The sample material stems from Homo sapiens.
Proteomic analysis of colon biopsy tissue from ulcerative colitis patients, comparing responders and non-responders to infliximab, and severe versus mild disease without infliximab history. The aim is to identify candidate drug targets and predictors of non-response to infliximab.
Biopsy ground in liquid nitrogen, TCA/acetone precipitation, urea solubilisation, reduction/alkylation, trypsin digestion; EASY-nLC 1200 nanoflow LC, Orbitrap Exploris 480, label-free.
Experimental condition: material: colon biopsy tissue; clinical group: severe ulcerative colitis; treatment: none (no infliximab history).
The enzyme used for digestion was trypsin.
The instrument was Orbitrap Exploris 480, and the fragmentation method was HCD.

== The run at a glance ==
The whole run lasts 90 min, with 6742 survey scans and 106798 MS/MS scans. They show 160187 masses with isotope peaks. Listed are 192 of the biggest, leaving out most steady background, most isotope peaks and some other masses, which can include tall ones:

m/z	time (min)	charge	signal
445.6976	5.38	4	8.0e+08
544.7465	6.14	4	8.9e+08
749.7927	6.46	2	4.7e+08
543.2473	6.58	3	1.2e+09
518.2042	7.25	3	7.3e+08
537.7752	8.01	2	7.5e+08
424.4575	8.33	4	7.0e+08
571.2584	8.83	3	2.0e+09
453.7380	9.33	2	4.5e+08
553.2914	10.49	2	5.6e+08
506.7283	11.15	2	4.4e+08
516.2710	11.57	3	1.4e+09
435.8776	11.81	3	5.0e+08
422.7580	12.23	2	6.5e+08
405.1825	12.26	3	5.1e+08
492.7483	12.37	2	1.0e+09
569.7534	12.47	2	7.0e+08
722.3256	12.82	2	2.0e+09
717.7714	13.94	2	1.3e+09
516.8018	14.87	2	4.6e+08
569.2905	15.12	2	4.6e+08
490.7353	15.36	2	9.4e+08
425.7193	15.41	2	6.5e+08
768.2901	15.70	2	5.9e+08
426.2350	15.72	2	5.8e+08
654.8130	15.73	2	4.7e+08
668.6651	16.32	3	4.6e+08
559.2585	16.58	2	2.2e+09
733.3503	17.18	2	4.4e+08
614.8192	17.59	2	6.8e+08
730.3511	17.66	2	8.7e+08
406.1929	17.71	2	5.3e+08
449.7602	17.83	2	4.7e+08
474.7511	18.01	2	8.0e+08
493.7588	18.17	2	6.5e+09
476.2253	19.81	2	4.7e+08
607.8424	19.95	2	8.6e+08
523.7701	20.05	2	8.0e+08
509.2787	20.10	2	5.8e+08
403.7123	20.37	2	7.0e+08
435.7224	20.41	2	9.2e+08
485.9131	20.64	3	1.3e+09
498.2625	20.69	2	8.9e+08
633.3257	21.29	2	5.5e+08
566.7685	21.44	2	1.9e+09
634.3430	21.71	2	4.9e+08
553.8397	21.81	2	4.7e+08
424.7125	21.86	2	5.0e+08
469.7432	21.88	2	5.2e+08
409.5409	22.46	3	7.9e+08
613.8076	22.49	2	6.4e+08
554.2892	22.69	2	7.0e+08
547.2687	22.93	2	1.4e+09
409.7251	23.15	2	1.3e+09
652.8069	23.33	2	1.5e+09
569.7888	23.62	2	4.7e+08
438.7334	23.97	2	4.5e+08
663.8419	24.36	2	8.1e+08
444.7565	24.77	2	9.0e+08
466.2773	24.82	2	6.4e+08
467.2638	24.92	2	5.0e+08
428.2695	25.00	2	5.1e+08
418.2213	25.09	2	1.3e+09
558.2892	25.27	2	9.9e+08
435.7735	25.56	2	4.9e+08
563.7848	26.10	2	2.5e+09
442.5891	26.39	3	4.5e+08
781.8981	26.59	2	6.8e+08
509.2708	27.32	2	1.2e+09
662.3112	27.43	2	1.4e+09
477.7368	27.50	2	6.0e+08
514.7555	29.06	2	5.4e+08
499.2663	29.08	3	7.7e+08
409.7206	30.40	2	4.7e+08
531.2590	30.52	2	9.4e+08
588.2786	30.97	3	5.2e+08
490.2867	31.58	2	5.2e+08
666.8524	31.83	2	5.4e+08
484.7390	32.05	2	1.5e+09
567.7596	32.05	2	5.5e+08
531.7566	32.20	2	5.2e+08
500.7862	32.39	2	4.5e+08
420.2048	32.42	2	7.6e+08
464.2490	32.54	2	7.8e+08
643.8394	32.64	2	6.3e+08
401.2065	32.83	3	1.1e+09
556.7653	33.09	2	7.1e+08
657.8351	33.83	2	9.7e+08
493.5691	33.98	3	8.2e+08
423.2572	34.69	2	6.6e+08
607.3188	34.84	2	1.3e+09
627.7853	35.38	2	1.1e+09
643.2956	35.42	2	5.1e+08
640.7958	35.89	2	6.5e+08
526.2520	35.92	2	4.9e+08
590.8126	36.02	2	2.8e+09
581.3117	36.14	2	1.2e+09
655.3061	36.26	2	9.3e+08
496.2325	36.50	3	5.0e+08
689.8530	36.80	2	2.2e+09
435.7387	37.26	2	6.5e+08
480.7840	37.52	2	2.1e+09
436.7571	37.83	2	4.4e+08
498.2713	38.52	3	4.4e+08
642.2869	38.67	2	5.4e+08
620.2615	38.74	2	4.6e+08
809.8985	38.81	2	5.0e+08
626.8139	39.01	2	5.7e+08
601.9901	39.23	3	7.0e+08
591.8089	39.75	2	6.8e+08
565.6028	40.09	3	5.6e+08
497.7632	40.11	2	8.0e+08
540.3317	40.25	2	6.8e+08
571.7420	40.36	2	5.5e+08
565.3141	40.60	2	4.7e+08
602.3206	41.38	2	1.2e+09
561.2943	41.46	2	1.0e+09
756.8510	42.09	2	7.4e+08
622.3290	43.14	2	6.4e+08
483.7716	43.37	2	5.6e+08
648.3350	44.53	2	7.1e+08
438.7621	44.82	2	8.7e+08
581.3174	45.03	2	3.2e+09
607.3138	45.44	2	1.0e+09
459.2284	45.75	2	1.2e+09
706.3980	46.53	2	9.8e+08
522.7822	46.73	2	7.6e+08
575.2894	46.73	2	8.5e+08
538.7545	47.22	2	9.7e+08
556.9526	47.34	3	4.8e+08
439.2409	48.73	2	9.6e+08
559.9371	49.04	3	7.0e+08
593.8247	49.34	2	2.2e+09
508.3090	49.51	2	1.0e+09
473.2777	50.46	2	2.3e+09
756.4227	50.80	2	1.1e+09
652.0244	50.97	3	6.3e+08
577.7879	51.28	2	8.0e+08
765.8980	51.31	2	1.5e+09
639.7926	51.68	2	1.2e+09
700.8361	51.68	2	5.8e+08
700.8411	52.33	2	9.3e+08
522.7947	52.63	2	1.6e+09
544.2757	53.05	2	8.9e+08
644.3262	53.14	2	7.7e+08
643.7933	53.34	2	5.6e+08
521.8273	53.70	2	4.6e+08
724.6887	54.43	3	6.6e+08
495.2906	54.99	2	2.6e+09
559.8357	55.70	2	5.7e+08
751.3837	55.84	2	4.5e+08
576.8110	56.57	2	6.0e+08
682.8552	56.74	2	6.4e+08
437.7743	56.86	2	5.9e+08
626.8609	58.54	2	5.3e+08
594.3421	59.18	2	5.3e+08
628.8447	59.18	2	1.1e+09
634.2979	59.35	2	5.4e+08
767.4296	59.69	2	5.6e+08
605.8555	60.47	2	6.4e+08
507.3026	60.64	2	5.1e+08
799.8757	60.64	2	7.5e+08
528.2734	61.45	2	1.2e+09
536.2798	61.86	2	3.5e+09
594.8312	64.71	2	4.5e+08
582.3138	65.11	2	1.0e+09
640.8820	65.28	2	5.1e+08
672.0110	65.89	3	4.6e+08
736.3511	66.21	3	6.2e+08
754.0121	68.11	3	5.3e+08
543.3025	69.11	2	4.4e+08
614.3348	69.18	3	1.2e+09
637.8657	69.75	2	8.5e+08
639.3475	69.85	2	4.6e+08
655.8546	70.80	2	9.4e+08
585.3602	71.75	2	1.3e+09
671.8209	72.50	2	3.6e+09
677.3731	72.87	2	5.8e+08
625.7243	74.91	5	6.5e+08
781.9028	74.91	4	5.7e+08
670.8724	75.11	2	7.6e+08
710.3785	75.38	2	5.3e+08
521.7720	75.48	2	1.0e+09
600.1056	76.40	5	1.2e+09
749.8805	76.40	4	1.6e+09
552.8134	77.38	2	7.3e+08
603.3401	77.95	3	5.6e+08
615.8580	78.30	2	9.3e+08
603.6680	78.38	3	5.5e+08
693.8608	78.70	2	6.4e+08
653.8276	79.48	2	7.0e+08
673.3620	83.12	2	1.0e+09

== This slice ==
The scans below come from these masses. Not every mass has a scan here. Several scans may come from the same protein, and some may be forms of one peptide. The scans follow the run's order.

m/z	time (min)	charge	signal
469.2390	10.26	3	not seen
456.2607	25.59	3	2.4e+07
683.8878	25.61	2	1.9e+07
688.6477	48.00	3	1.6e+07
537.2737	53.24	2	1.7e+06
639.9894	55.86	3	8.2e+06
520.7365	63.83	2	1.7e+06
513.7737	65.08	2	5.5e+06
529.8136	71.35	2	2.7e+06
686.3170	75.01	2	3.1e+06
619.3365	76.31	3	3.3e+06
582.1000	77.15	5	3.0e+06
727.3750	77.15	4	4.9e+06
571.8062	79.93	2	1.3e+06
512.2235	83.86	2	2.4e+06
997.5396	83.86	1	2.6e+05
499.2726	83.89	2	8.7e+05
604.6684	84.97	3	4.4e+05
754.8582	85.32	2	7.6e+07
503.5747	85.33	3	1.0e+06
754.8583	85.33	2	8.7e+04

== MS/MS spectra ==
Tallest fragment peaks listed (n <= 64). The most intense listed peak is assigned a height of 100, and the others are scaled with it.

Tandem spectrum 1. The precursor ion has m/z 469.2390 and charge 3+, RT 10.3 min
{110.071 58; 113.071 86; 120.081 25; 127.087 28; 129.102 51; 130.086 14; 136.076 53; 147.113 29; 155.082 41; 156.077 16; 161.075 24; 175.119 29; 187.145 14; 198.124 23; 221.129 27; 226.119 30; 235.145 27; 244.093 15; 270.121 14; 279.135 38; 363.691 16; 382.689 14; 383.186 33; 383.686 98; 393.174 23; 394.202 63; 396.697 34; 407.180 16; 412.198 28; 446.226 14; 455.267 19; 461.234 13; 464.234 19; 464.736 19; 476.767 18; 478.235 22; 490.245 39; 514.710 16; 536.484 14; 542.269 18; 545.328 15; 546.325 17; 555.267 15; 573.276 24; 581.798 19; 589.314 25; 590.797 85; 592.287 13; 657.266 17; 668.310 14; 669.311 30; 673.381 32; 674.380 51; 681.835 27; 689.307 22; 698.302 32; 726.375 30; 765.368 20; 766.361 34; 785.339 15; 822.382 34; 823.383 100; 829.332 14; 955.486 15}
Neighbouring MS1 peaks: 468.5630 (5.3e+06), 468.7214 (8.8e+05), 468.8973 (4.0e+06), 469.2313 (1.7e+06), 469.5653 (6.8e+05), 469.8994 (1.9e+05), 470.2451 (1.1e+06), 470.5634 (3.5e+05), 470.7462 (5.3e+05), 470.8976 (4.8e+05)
Likeliest peptide: AT[Dehydrated]APQTQHVSPMR [very likely, 85%]
Fragment assignments: 175.119 y1+, 490.245 y4+, 589.314 y5+, 726.375 y6+, 363.691 y6++, 955.486 y8+, 542.269 y9++, 590.797 y10++, 394.202 y10+++, 155.082 b2+, 226.119 b3+, 581.798 y10-H2O++, 127.087 a2+, 198.124 a3+, 592.287 PQTQH internal, 110.071 immonium H

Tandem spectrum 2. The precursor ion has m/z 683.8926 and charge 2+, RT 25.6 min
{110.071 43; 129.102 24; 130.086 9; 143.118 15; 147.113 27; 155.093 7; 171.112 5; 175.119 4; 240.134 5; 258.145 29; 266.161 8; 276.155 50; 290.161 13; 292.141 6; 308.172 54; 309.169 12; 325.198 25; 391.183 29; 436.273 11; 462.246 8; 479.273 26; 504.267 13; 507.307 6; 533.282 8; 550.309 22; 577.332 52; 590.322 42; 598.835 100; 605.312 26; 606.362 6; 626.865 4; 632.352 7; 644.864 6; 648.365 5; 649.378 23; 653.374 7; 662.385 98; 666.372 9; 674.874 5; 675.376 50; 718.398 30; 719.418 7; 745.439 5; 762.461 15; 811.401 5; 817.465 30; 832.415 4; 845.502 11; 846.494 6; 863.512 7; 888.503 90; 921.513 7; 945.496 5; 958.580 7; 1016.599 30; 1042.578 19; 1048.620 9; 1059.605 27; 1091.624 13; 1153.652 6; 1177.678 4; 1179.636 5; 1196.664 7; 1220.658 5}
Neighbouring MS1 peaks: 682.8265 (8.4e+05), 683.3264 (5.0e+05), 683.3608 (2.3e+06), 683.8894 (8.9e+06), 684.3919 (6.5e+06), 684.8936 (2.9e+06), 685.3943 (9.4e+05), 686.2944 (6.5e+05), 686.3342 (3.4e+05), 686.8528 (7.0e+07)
Likeliest peptide: AVHK[Carbamyl]AVLTIDEK [very likely, 90%]
Fragment assignments: 147.113 y1+, 276.155 y2+, 391.183 y3+, 504.267 y4+, 605.312 y5+, 718.398 y6+, 817.465 y7+, 888.503 y8+, 1059.605 y9+, 1196.664 y10+, 598.835 y10++, 648.365 y11++, 171.112 b2+, 308.172 b3+, 479.273 b4+, 550.309 b5+, 649.378 b6+, 762.461 b7+, 863.512 b8+, 1091.624 b10+, 1220.658 b11+, 129.102 y1-H2O+, 130.086 y1-NH3+, 258.145 y2-H2O+, 1042.578 y9-NH3+, 1179.636 y10-NH3+, 590.322 y10-NH3++, 290.161 b3-H2O+, 462.246 b4-NH3+, 533.282 b5-NH3+, 632.352 b6-NH3+, 745.439 b7-NH3+, 845.502 b8-H2O+, 958.580 b9-H2O+, 143.118 a2+, 675.376 precursor-NH3++, 309.169 HK[Carbamyl] internal, 110.071 immonium H

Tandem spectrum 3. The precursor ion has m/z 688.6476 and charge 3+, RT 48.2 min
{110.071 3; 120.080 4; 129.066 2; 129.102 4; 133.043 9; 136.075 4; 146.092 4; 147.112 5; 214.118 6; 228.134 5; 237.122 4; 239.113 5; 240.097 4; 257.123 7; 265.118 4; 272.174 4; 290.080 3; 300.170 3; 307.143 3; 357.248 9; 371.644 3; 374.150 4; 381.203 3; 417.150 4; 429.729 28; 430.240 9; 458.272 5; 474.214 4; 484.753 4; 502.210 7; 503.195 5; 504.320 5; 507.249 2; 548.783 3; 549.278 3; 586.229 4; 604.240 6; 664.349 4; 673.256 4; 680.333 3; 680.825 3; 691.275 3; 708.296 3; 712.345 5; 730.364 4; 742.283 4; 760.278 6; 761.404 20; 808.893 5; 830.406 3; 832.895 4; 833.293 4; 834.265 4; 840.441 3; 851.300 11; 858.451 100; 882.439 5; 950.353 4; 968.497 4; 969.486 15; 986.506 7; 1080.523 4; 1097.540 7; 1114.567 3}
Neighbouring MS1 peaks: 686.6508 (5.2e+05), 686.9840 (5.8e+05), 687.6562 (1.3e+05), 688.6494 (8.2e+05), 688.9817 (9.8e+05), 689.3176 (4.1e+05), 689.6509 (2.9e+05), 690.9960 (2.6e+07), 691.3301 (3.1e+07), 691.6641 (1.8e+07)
Likeliest peptide: unknown

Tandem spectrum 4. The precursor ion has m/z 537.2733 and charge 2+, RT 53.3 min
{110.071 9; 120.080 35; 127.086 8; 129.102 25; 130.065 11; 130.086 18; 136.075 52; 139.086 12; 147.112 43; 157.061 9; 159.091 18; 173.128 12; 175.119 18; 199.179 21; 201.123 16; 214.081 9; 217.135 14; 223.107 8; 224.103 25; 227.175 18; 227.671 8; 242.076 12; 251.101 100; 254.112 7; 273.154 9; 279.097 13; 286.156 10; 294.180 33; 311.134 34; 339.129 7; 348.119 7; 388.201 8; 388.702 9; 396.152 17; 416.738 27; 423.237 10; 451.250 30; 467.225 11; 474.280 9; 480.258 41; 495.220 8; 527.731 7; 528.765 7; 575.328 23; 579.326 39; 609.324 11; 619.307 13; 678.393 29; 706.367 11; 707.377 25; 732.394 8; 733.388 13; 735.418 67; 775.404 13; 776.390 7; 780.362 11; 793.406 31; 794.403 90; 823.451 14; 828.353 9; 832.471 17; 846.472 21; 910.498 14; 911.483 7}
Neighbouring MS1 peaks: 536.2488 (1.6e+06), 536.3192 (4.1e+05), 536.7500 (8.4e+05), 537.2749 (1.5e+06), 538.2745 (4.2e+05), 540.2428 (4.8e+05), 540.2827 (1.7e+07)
Likeliest peptide: GDS[Dehydrated]PGVVWFK [likely, 65%]; alternatively GD[Dehydrated]SPGVVWFK [long shot, 20%]
Localization is not certain.
Fragment assignments for the leading candidate: 147.112 y1+, 294.180 y2+, 480.258 y3+, 579.326 y4+, 678.393 y5+, 735.418 y6+, 832.471 y7+, 416.738 y7++, 451.250 y8++, 242.076 b3+, 339.129 b4+, 396.152 b5+, 495.220 b6+, 780.362 b8+, 129.102 y1-H2O+, 130.086 y1-NH3+, 214.081 a3+, 311.134 a4+, 467.225 a6+, 528.765 precursor-NH3++, 224.103 S[Dehydrated]PG internal, 120.080 immonium F, 159.091 immonium W

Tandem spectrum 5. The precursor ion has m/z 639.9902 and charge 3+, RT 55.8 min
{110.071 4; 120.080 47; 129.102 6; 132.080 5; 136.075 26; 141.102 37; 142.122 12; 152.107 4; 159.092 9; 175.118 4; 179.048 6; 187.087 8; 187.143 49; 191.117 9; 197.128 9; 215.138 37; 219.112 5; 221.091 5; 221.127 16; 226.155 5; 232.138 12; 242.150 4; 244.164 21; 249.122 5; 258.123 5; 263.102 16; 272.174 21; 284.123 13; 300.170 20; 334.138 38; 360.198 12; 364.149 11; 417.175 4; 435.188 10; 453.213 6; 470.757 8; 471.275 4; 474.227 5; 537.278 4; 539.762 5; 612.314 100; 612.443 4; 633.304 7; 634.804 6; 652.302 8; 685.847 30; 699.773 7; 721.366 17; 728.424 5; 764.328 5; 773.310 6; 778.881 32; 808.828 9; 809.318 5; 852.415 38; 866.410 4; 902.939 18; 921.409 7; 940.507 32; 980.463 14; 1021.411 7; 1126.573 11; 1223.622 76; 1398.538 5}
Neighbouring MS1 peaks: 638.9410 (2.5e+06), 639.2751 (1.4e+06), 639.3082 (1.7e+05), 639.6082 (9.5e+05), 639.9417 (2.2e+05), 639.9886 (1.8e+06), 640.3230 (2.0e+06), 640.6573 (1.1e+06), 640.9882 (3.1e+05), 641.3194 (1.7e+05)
Likeliest peptide: ITFDAFPGEPDKELNPK [near certain, 99%]
Fragment assignments: 244.164 y2+, 728.424 y6+, 940.507 y8+, 470.757 y8++, 1126.573 y10+, 1223.622 y11+, 612.314 y11++, 685.847 y12++, 721.366 y13++, 778.881 y14++, 852.415 y15++, 902.939 y16++, 215.138 b2+, 129.102 y1-H2O+, 226.155 y2-H2O+, 197.128 b2-H2O+, 187.143 a2+, 191.117 AF-CO internal, 219.112 AF internal, 221.127 TF-CO internal, 249.122 TF internal, 263.102 FD internal, 284.123 PGE internal, 334.138 FDA internal, 364.149 TFD internal, 435.188 TFDA internal, 120.080 immonium F

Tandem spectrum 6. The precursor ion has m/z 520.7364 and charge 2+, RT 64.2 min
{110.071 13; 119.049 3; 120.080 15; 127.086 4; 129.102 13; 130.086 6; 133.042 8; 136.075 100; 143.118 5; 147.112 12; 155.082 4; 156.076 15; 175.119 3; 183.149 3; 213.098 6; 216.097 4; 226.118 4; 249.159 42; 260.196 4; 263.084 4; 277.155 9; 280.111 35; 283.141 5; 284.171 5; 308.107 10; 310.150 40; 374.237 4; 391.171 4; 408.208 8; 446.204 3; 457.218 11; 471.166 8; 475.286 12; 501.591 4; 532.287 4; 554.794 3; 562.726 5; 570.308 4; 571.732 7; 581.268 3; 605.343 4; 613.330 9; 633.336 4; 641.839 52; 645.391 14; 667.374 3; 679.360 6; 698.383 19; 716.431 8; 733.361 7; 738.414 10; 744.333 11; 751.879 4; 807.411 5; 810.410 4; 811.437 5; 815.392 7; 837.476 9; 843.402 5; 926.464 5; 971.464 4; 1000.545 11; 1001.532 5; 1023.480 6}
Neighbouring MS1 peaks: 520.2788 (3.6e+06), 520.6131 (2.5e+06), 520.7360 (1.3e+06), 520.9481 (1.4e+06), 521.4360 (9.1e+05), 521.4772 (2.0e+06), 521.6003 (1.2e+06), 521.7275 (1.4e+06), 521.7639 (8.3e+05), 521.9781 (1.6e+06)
Likeliest peptide: C[Carbamidomethyl]FYLFPGH [near certain, 99%]
Fragment assignments: 156.076 y1+, 213.098 y2+, 310.150 y3+, 457.218 y4+, 570.308 y5+, 733.361 y6+, 308.107 b2+, 471.166 b3+, 133.042 a1+, 280.111 a2+, 127.086 PG-CO internal, 155.082 PG internal, 249.159 YL-CO internal, 277.155 YL internal, 110.071 immonium H, 120.080 immonium F, 136.075 immonium Y

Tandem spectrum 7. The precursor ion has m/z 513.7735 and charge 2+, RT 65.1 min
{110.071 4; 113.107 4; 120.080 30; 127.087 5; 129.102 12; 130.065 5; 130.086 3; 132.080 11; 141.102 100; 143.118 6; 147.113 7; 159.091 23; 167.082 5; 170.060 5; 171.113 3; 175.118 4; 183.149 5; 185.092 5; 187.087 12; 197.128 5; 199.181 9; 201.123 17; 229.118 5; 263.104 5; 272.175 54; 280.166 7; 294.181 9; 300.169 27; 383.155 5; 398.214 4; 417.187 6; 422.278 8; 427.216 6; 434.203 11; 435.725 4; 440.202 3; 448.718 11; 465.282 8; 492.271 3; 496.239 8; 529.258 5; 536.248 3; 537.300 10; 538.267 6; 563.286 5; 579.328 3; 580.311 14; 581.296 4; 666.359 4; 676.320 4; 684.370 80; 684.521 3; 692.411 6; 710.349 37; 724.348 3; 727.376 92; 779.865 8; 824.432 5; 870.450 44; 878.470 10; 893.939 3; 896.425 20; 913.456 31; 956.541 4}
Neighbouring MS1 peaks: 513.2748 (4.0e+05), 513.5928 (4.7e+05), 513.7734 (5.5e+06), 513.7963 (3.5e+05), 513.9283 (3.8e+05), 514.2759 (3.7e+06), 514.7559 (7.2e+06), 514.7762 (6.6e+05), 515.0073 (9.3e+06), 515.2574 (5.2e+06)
Likeliest peptide: IWFDK[Carbamyl]FK [very likely, 90%]
Fragment assignments: 147.113 y1+, 294.181 y2+, 465.282 y3+, 580.311 y4+, 727.376 y5+, 913.456 y6+, 300.169 b2+, 129.102 y1-H2O+, 130.086 y1-NH3+, 563.286 y4-NH3+, 710.349 y5-NH3+, 896.425 y6-NH3+, 448.718 y6-NH3++, 272.175 a2+, 263.104 FD internal, 434.203 FDK[Carbamyl] internal, 120.080 immonium F, 159.091 immonium W

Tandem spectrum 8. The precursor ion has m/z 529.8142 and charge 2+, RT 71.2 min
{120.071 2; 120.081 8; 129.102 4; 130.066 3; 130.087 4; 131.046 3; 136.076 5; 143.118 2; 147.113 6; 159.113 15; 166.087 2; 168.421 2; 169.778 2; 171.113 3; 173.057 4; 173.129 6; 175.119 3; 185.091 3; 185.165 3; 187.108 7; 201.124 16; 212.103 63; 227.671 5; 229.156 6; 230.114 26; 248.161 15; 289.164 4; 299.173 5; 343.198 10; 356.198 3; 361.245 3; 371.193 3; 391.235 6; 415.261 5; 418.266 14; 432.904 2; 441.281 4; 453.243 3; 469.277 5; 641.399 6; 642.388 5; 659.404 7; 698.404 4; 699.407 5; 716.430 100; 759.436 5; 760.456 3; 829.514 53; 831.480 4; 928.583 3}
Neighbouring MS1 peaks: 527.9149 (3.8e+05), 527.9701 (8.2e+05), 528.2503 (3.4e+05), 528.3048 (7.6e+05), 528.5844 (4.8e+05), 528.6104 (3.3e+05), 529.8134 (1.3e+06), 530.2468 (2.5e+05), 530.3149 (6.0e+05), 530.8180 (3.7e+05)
Likeliest peptide: [Carbamyl]-SVLGQLGITK [very likely, 90%]
Fragment assignments: 147.113 y1+, 248.161 y2+, 361.245 y3+, 418.266 y4+, 659.404 y6+, 716.430 y7+, 829.514 y8+, 415.261 y8++, 928.583 y9+, 131.046 b1+, 230.114 b2+, 343.198 b3+, 129.102 y1-H2O+, 130.087 y1-NH3+, 641.399 y6-H2O+, 642.388 y6-NH3+, 699.407 y7-NH3+, 212.103 b2-H2O+, 143.118 LG-CO internal, 171.113 LG internal, 299.173 LGQ internal

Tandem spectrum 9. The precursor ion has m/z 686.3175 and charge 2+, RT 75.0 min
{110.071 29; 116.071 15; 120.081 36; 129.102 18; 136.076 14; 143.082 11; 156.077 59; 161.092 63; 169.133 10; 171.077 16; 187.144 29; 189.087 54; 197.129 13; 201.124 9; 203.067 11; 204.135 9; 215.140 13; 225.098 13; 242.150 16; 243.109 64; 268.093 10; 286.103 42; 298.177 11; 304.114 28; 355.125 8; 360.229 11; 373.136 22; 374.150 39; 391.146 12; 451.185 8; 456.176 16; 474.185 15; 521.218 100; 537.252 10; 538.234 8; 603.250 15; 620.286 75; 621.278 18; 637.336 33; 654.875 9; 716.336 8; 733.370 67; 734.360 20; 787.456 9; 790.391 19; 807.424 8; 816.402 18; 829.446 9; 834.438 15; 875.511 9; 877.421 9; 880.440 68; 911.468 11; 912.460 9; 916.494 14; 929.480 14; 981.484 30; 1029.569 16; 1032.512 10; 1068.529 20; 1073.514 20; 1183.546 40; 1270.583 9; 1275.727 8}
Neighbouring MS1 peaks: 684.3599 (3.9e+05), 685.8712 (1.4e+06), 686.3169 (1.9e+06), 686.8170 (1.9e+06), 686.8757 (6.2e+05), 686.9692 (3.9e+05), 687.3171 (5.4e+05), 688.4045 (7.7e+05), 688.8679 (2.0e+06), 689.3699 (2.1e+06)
Likeliest peptide: TSDSTFLVFMSH [near certain, 99%]
Fragment assignments: 156.077 y1+, 243.109 y2+, 374.150 y3+, 521.218 y4+, 620.286 y5+, 733.370 y6+, 880.440 y7+, 981.484 y8+, 1068.529 y9+, 1183.546 y10+, 1270.583 y11+, 189.087 b2+, 304.114 b3+, 391.146 b4+, 225.098 y2-H2O+, 171.077 b2-H2O+, 286.103 b3-H2O+, 373.136 b4-H2O+, 474.185 b5-H2O+, 161.092 a2+, 203.067 SD internal, 360.229 FLV internal, 451.185 DSTF internal, 110.071 immonium H, 120.081 immonium F

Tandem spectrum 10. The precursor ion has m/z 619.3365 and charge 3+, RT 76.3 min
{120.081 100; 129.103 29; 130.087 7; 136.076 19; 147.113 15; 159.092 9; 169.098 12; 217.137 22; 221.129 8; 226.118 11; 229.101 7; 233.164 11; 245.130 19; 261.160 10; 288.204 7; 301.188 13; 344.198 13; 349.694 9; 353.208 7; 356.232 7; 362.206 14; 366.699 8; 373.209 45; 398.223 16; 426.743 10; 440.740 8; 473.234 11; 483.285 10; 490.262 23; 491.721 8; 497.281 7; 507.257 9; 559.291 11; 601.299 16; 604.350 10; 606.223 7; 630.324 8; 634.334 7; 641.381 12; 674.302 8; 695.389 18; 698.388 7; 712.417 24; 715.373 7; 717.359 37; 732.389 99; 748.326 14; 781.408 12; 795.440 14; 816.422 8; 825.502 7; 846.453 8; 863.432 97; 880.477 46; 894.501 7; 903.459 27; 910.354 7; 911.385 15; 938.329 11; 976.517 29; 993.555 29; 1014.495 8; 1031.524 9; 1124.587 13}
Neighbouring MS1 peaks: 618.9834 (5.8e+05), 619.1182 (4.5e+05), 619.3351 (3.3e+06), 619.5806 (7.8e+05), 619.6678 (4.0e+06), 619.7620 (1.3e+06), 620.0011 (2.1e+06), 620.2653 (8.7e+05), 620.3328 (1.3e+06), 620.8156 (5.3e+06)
Likeliest peptide: FNKPFVFLMIEQNTK [very likely, 90%]
Fragment assignments: 147.113 y1+, 362.206 y3+, 490.262 y4+, 732.389 y6+, 366.699 y6++, 863.432 y7+, 976.517 y8+, 634.334 b5+, 880.477 b7+, 440.740 b7++, 993.555 b8+, 497.281 b8++, 1124.587 b9+, 129.103 y1-H2O+, 130.087 y1-NH3+, 344.198 y3-H2O+, 473.234 y4-NH3+, 601.299 y5-H2O+, 715.373 y6-NH3+, 846.453 y14-NH3++, 233.164 FL-CO internal, 245.130 PF internal, 261.160 FL internal, 604.350 PFVFL internal, 120.081 immonium F

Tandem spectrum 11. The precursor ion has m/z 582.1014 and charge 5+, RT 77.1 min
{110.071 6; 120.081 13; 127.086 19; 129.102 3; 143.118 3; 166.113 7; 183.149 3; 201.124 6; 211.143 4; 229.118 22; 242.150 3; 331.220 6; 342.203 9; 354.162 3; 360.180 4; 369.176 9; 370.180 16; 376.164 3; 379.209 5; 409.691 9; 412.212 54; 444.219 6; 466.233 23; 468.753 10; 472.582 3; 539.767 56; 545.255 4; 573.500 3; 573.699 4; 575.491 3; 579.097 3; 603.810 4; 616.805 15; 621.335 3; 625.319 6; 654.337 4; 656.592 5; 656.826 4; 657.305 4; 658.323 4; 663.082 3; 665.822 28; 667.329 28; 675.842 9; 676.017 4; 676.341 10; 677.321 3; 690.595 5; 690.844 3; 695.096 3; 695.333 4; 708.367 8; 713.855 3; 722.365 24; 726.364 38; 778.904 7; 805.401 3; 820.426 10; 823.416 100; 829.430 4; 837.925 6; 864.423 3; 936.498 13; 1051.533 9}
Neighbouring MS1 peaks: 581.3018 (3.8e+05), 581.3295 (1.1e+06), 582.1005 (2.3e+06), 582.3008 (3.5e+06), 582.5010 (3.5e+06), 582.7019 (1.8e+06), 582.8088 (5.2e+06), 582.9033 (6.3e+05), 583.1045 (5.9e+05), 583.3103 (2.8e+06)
Likeliest peptide: LQHLENELTHDIITK[Carbamyl]FLENEDRR [very likely, 90%]
Fragment assignments: 331.220 y2+, 166.113 y2++, 409.691 y6++, 466.233 y7++, 539.767 y8++, 360.180 y8+++, 625.319 y9++, 675.842 y10++, 242.150 b2+, 379.209 b3+, 621.335 b5+, 864.423 b7+, 665.822 b11++, 444.219 b11+++, 722.365 b12++, 778.904 b13++, 829.430 b14++, 616.805 y9-NH3++, 667.329 y10-NH3++, 837.925 y13-NH3++, 657.305 b11-NH3++, 713.855 b12-NH3++, 820.426 b14-H2O++, 201.124 DI-CO internal, 229.118 DI internal, 342.203 DII internal, 110.071 immonium H, 120.081 immonium F, 676.341 y10++ M+1

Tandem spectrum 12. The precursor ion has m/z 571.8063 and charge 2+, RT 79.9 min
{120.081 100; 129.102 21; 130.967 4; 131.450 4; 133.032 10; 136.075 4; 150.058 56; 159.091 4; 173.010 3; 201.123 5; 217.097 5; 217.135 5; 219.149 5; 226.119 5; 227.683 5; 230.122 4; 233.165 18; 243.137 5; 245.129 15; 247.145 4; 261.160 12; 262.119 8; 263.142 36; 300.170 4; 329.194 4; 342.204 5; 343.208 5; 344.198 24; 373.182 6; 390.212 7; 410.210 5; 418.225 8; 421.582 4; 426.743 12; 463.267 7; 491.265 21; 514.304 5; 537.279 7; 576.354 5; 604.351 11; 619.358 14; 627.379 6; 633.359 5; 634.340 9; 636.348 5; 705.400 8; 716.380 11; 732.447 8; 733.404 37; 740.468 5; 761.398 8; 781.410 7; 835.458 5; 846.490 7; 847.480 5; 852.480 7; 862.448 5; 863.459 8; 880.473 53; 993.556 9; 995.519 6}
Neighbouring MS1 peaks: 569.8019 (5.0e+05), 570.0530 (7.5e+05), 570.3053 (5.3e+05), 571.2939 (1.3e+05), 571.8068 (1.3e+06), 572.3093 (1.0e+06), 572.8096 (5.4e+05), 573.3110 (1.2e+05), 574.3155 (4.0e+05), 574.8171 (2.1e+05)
Compared with scan 10, the neutral mass is about 713.39 Da lighter. Shared peaks include that scan's b5+, b7+ and b8+.
Likeliest peptide: FNKPFVFLM [near certain, 99%]
Fragment assignments: 150.058 y1+, 263.142 y2+, 410.210 y3+, 262.119 b2+, 390.212 b3+, 634.340 b5+, 733.404 b6+, 880.473 b7+, 993.556 b8+, 491.265 y4-H2O+, 373.182 b3-NH3+, 716.380 b6-NH3+, 852.480 a7+, 217.135 PF-CO internal, 219.149 FV-CO internal, 233.165 FL-CO internal, 245.129 PF internal, 247.145 FV internal, 261.160 FL internal, 344.198 PFV internal, 604.351 PFVFL internal, 120.081 immonium F

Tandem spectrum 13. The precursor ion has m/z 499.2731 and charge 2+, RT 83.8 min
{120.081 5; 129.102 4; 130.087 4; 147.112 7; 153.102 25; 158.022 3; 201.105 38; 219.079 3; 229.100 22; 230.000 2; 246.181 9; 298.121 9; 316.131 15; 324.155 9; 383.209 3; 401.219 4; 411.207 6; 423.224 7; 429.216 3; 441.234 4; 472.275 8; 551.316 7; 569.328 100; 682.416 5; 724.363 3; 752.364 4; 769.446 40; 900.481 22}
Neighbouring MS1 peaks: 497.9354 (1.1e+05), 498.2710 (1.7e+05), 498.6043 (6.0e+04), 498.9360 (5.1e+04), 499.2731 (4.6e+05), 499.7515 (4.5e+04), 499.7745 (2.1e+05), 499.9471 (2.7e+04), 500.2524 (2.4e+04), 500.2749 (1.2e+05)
Likeliest peptide: PMSIPPEVK [near certain, 99%]
Fragment assignments: 147.112 y1+, 246.181 y2+, 472.275 y4+, 569.328 y5+, 682.416 y6+, 769.446 y7+, 900.481 y8+, 229.100 b2+, 316.131 b3+, 429.216 b4+, 752.364 b7+, 129.102 y1-H2O+, 130.087 y1-NH3+, 551.316 y5-H2O+, 298.121 b3-H2O+, 411.207 b4-H2O+, 201.105 a2+, 401.219 a4+, 219.079 MS internal, 324.155 PPE internal, 423.224 PPEV internal

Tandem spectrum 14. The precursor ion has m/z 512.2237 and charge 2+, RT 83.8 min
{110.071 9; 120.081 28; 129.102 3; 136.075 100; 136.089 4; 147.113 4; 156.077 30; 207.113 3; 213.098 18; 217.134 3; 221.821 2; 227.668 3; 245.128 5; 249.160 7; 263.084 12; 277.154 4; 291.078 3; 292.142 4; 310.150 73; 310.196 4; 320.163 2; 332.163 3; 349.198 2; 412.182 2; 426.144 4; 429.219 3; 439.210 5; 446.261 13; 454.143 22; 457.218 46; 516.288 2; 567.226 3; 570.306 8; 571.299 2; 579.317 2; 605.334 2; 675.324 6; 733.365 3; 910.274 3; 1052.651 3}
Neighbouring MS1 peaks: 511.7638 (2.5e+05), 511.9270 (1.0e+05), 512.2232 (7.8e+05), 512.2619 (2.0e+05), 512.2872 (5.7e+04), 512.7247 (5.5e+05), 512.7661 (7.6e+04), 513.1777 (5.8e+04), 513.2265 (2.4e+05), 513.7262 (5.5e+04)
Compared with scan 6, this peptide measures about 17.03 Da lighter. Shared peaks include that scan's y1+, y2+, y3+, y4+, y5+ and y6+. Shifted by that mass: that scan's b2+ to 291.078, b3+ to 454.143.
Likeliest peptide: C[Pyro-carbamidomethyl]FYLFPGH [likely, 75%]
Fragment assignments: 156.077 y1+, 213.098 y2+, 310.150 y3+, 457.218 y4+, 570.306 y5+, 733.365 y6+, 291.078 b2+, 454.143 b3+, 567.226 b4+, 292.142 y3-H2O+, 439.210 y4-H2O+, 263.084 a2+, 426.144 a3+, 217.134 FP-CO internal, 245.128 FP internal, 249.160 YL-CO internal, 277.154 YL internal, 110.071 immonium H, 120.081 immonium F, 136.075 immonium Y

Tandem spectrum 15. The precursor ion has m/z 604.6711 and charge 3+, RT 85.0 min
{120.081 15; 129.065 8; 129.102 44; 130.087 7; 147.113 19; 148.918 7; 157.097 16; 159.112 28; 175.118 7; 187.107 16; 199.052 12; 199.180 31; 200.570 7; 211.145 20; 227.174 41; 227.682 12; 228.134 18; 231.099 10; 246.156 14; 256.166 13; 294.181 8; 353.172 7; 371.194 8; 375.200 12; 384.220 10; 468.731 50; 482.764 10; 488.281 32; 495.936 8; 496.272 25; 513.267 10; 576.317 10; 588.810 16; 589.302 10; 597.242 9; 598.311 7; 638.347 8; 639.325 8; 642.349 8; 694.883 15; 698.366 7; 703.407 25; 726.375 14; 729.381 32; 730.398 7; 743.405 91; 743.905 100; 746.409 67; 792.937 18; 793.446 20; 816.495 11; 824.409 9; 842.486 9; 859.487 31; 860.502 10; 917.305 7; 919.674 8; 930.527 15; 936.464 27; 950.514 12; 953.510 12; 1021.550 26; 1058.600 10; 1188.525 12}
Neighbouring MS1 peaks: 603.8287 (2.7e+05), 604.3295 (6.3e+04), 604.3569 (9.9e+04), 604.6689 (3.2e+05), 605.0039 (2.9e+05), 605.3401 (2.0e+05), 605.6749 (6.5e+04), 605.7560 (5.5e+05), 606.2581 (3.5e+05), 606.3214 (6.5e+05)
Likeliest peptide: GVVQELQQAISK[Carbamyl]LEAR [very likely, 90%]
Fragment assignments: 175.118 y1+, 246.156 y2+, 375.200 y3+, 488.281 y4+, 746.409 y6+, 859.487 y7+, 930.527 y8+, 1058.600 y9+, 157.097 b2+, 256.166 b3+, 384.220 b4+, 513.267 b5+, 953.510 b9+, 642.349 y5-NH3+, 729.381 y6-NH3+, 842.486 y7-NH3+, 936.464 b9-NH3+, 129.102 a2+, 371.194 QEL internal

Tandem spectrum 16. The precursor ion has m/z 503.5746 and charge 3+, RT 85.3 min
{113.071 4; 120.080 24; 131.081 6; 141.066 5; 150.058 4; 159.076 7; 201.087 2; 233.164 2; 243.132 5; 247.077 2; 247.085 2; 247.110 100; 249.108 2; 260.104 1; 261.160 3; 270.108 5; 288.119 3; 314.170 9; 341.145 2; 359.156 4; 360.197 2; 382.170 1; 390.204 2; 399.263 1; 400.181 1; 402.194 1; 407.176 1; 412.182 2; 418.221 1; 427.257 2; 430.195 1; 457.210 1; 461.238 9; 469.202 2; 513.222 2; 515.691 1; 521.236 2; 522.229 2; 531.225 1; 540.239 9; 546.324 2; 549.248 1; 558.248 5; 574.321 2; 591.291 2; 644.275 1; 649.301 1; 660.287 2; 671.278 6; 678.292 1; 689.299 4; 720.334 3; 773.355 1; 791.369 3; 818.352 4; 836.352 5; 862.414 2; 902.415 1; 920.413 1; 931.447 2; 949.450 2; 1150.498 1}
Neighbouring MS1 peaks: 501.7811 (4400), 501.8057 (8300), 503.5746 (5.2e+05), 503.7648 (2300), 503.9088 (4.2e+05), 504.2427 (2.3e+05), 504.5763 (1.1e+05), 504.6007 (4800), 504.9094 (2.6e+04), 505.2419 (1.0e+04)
Likeliest peptide: GTEAAGAMFLEAIPM [near certain, 99%]
Fragment assignments: 150.058 y1+, 247.110 y2+, 360.197 y3+, 159.076 b2+, 288.119 b3+, 359.156 b4+, 430.195 b5+, 558.248 b7+, 689.299 b8+, 836.352 b9+, 949.450 b10+, 141.066 b2-H2O+, 270.108 b3-H2O+, 341.145 b4-H2O+, 412.182 b5-H2O+, 469.202 b6-H2O+, 540.239 b7-H2O+, 671.278 b8-H2O+, 818.352 b9-H2O+, 931.447 b10-H2O+, 131.081 a2+, 201.087 EA internal, 233.164 FL-CO internal, 243.132 LE internal, 260.104 GAM internal, 261.160 FL internal, 314.170 LEA internal, 390.204 FLE internal, 407.176 GAMF internal, 427.257 LEAI internal, 461.238 FLEA internal, 120.080 immonium F

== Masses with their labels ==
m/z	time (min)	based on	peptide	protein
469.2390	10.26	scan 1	AT[Dehydrated]APQTQHVSPMR	EEF1D
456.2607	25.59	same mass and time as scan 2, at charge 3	AVHK[Carbamyl]AVLTIDEK	SERPINA1
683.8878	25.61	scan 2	AVHK[Carbamyl]AVLTIDEK	SERPINA1
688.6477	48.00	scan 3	unknown	-
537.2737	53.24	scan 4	GDS[Dehydrated]PGVVWFK (site uncertain)	CASP1
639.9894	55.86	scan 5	ITFDAFPGEPDKELNPK	AIMP1
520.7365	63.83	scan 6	C[Carbamidomethyl]FYLFPGH	CASP1
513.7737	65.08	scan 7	IWFDK[Carbamyl]FK	EEF1D
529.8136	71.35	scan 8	[Carbamyl]-SVLGQLGITK	SERPINA1
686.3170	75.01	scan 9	TSDSTFLVFMSH	CASP1
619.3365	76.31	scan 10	FNKPFVFLMIEQNTK	SERPINA1
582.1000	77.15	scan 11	LQHLENELTHDIITK[Carbamyl]FLENEDRR	SERPINA1
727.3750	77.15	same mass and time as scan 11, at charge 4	LQHLENELTHDIITK[Carbamyl]FLENEDRR	SERPINA1
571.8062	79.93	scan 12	FNKPFVFLM	SERPINA1
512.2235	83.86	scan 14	C[Pyro-carbamidomethyl]FYLFPGH (uncertain)	CASP1, if the peptide is right
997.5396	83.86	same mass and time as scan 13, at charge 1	PMSIPPEVK	SERPINA1
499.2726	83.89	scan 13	PMSIPPEVK	SERPINA1
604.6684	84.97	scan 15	GVVQELQQAISK[Carbamyl]LEAR	EEF1D
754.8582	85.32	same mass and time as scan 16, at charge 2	GTEAAGAMFLEAIPM	SERPINA1
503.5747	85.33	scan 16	GTEAAGAMFLEAIPM	SERPINA1
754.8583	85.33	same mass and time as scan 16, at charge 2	GTEAAGAMFLEAIPM	SERPINA1

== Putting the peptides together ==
- Scans 1, 7 and 15: 3 peptides of Elongation factor 1-delta (EEF1D, P29692). These scans cover residues 11-17, 96-111 and 124-136 of its 281 residues.
- Scans 2, 8, 10, 11, 12, 13 and 16: 7 peptides of Alpha-1-antitrypsin (SERPINA1, P01009). These scans cover residues 284-306, 325-334 and 356-404 of its 418 residues.
- Scans 4, 6 and 9: 3 peptides of Caspase-1 (CASP1, P29466). These scans cover residues 226-237, 287-296 and 397-404 of its 404 residues. Scan 14 may belong here too.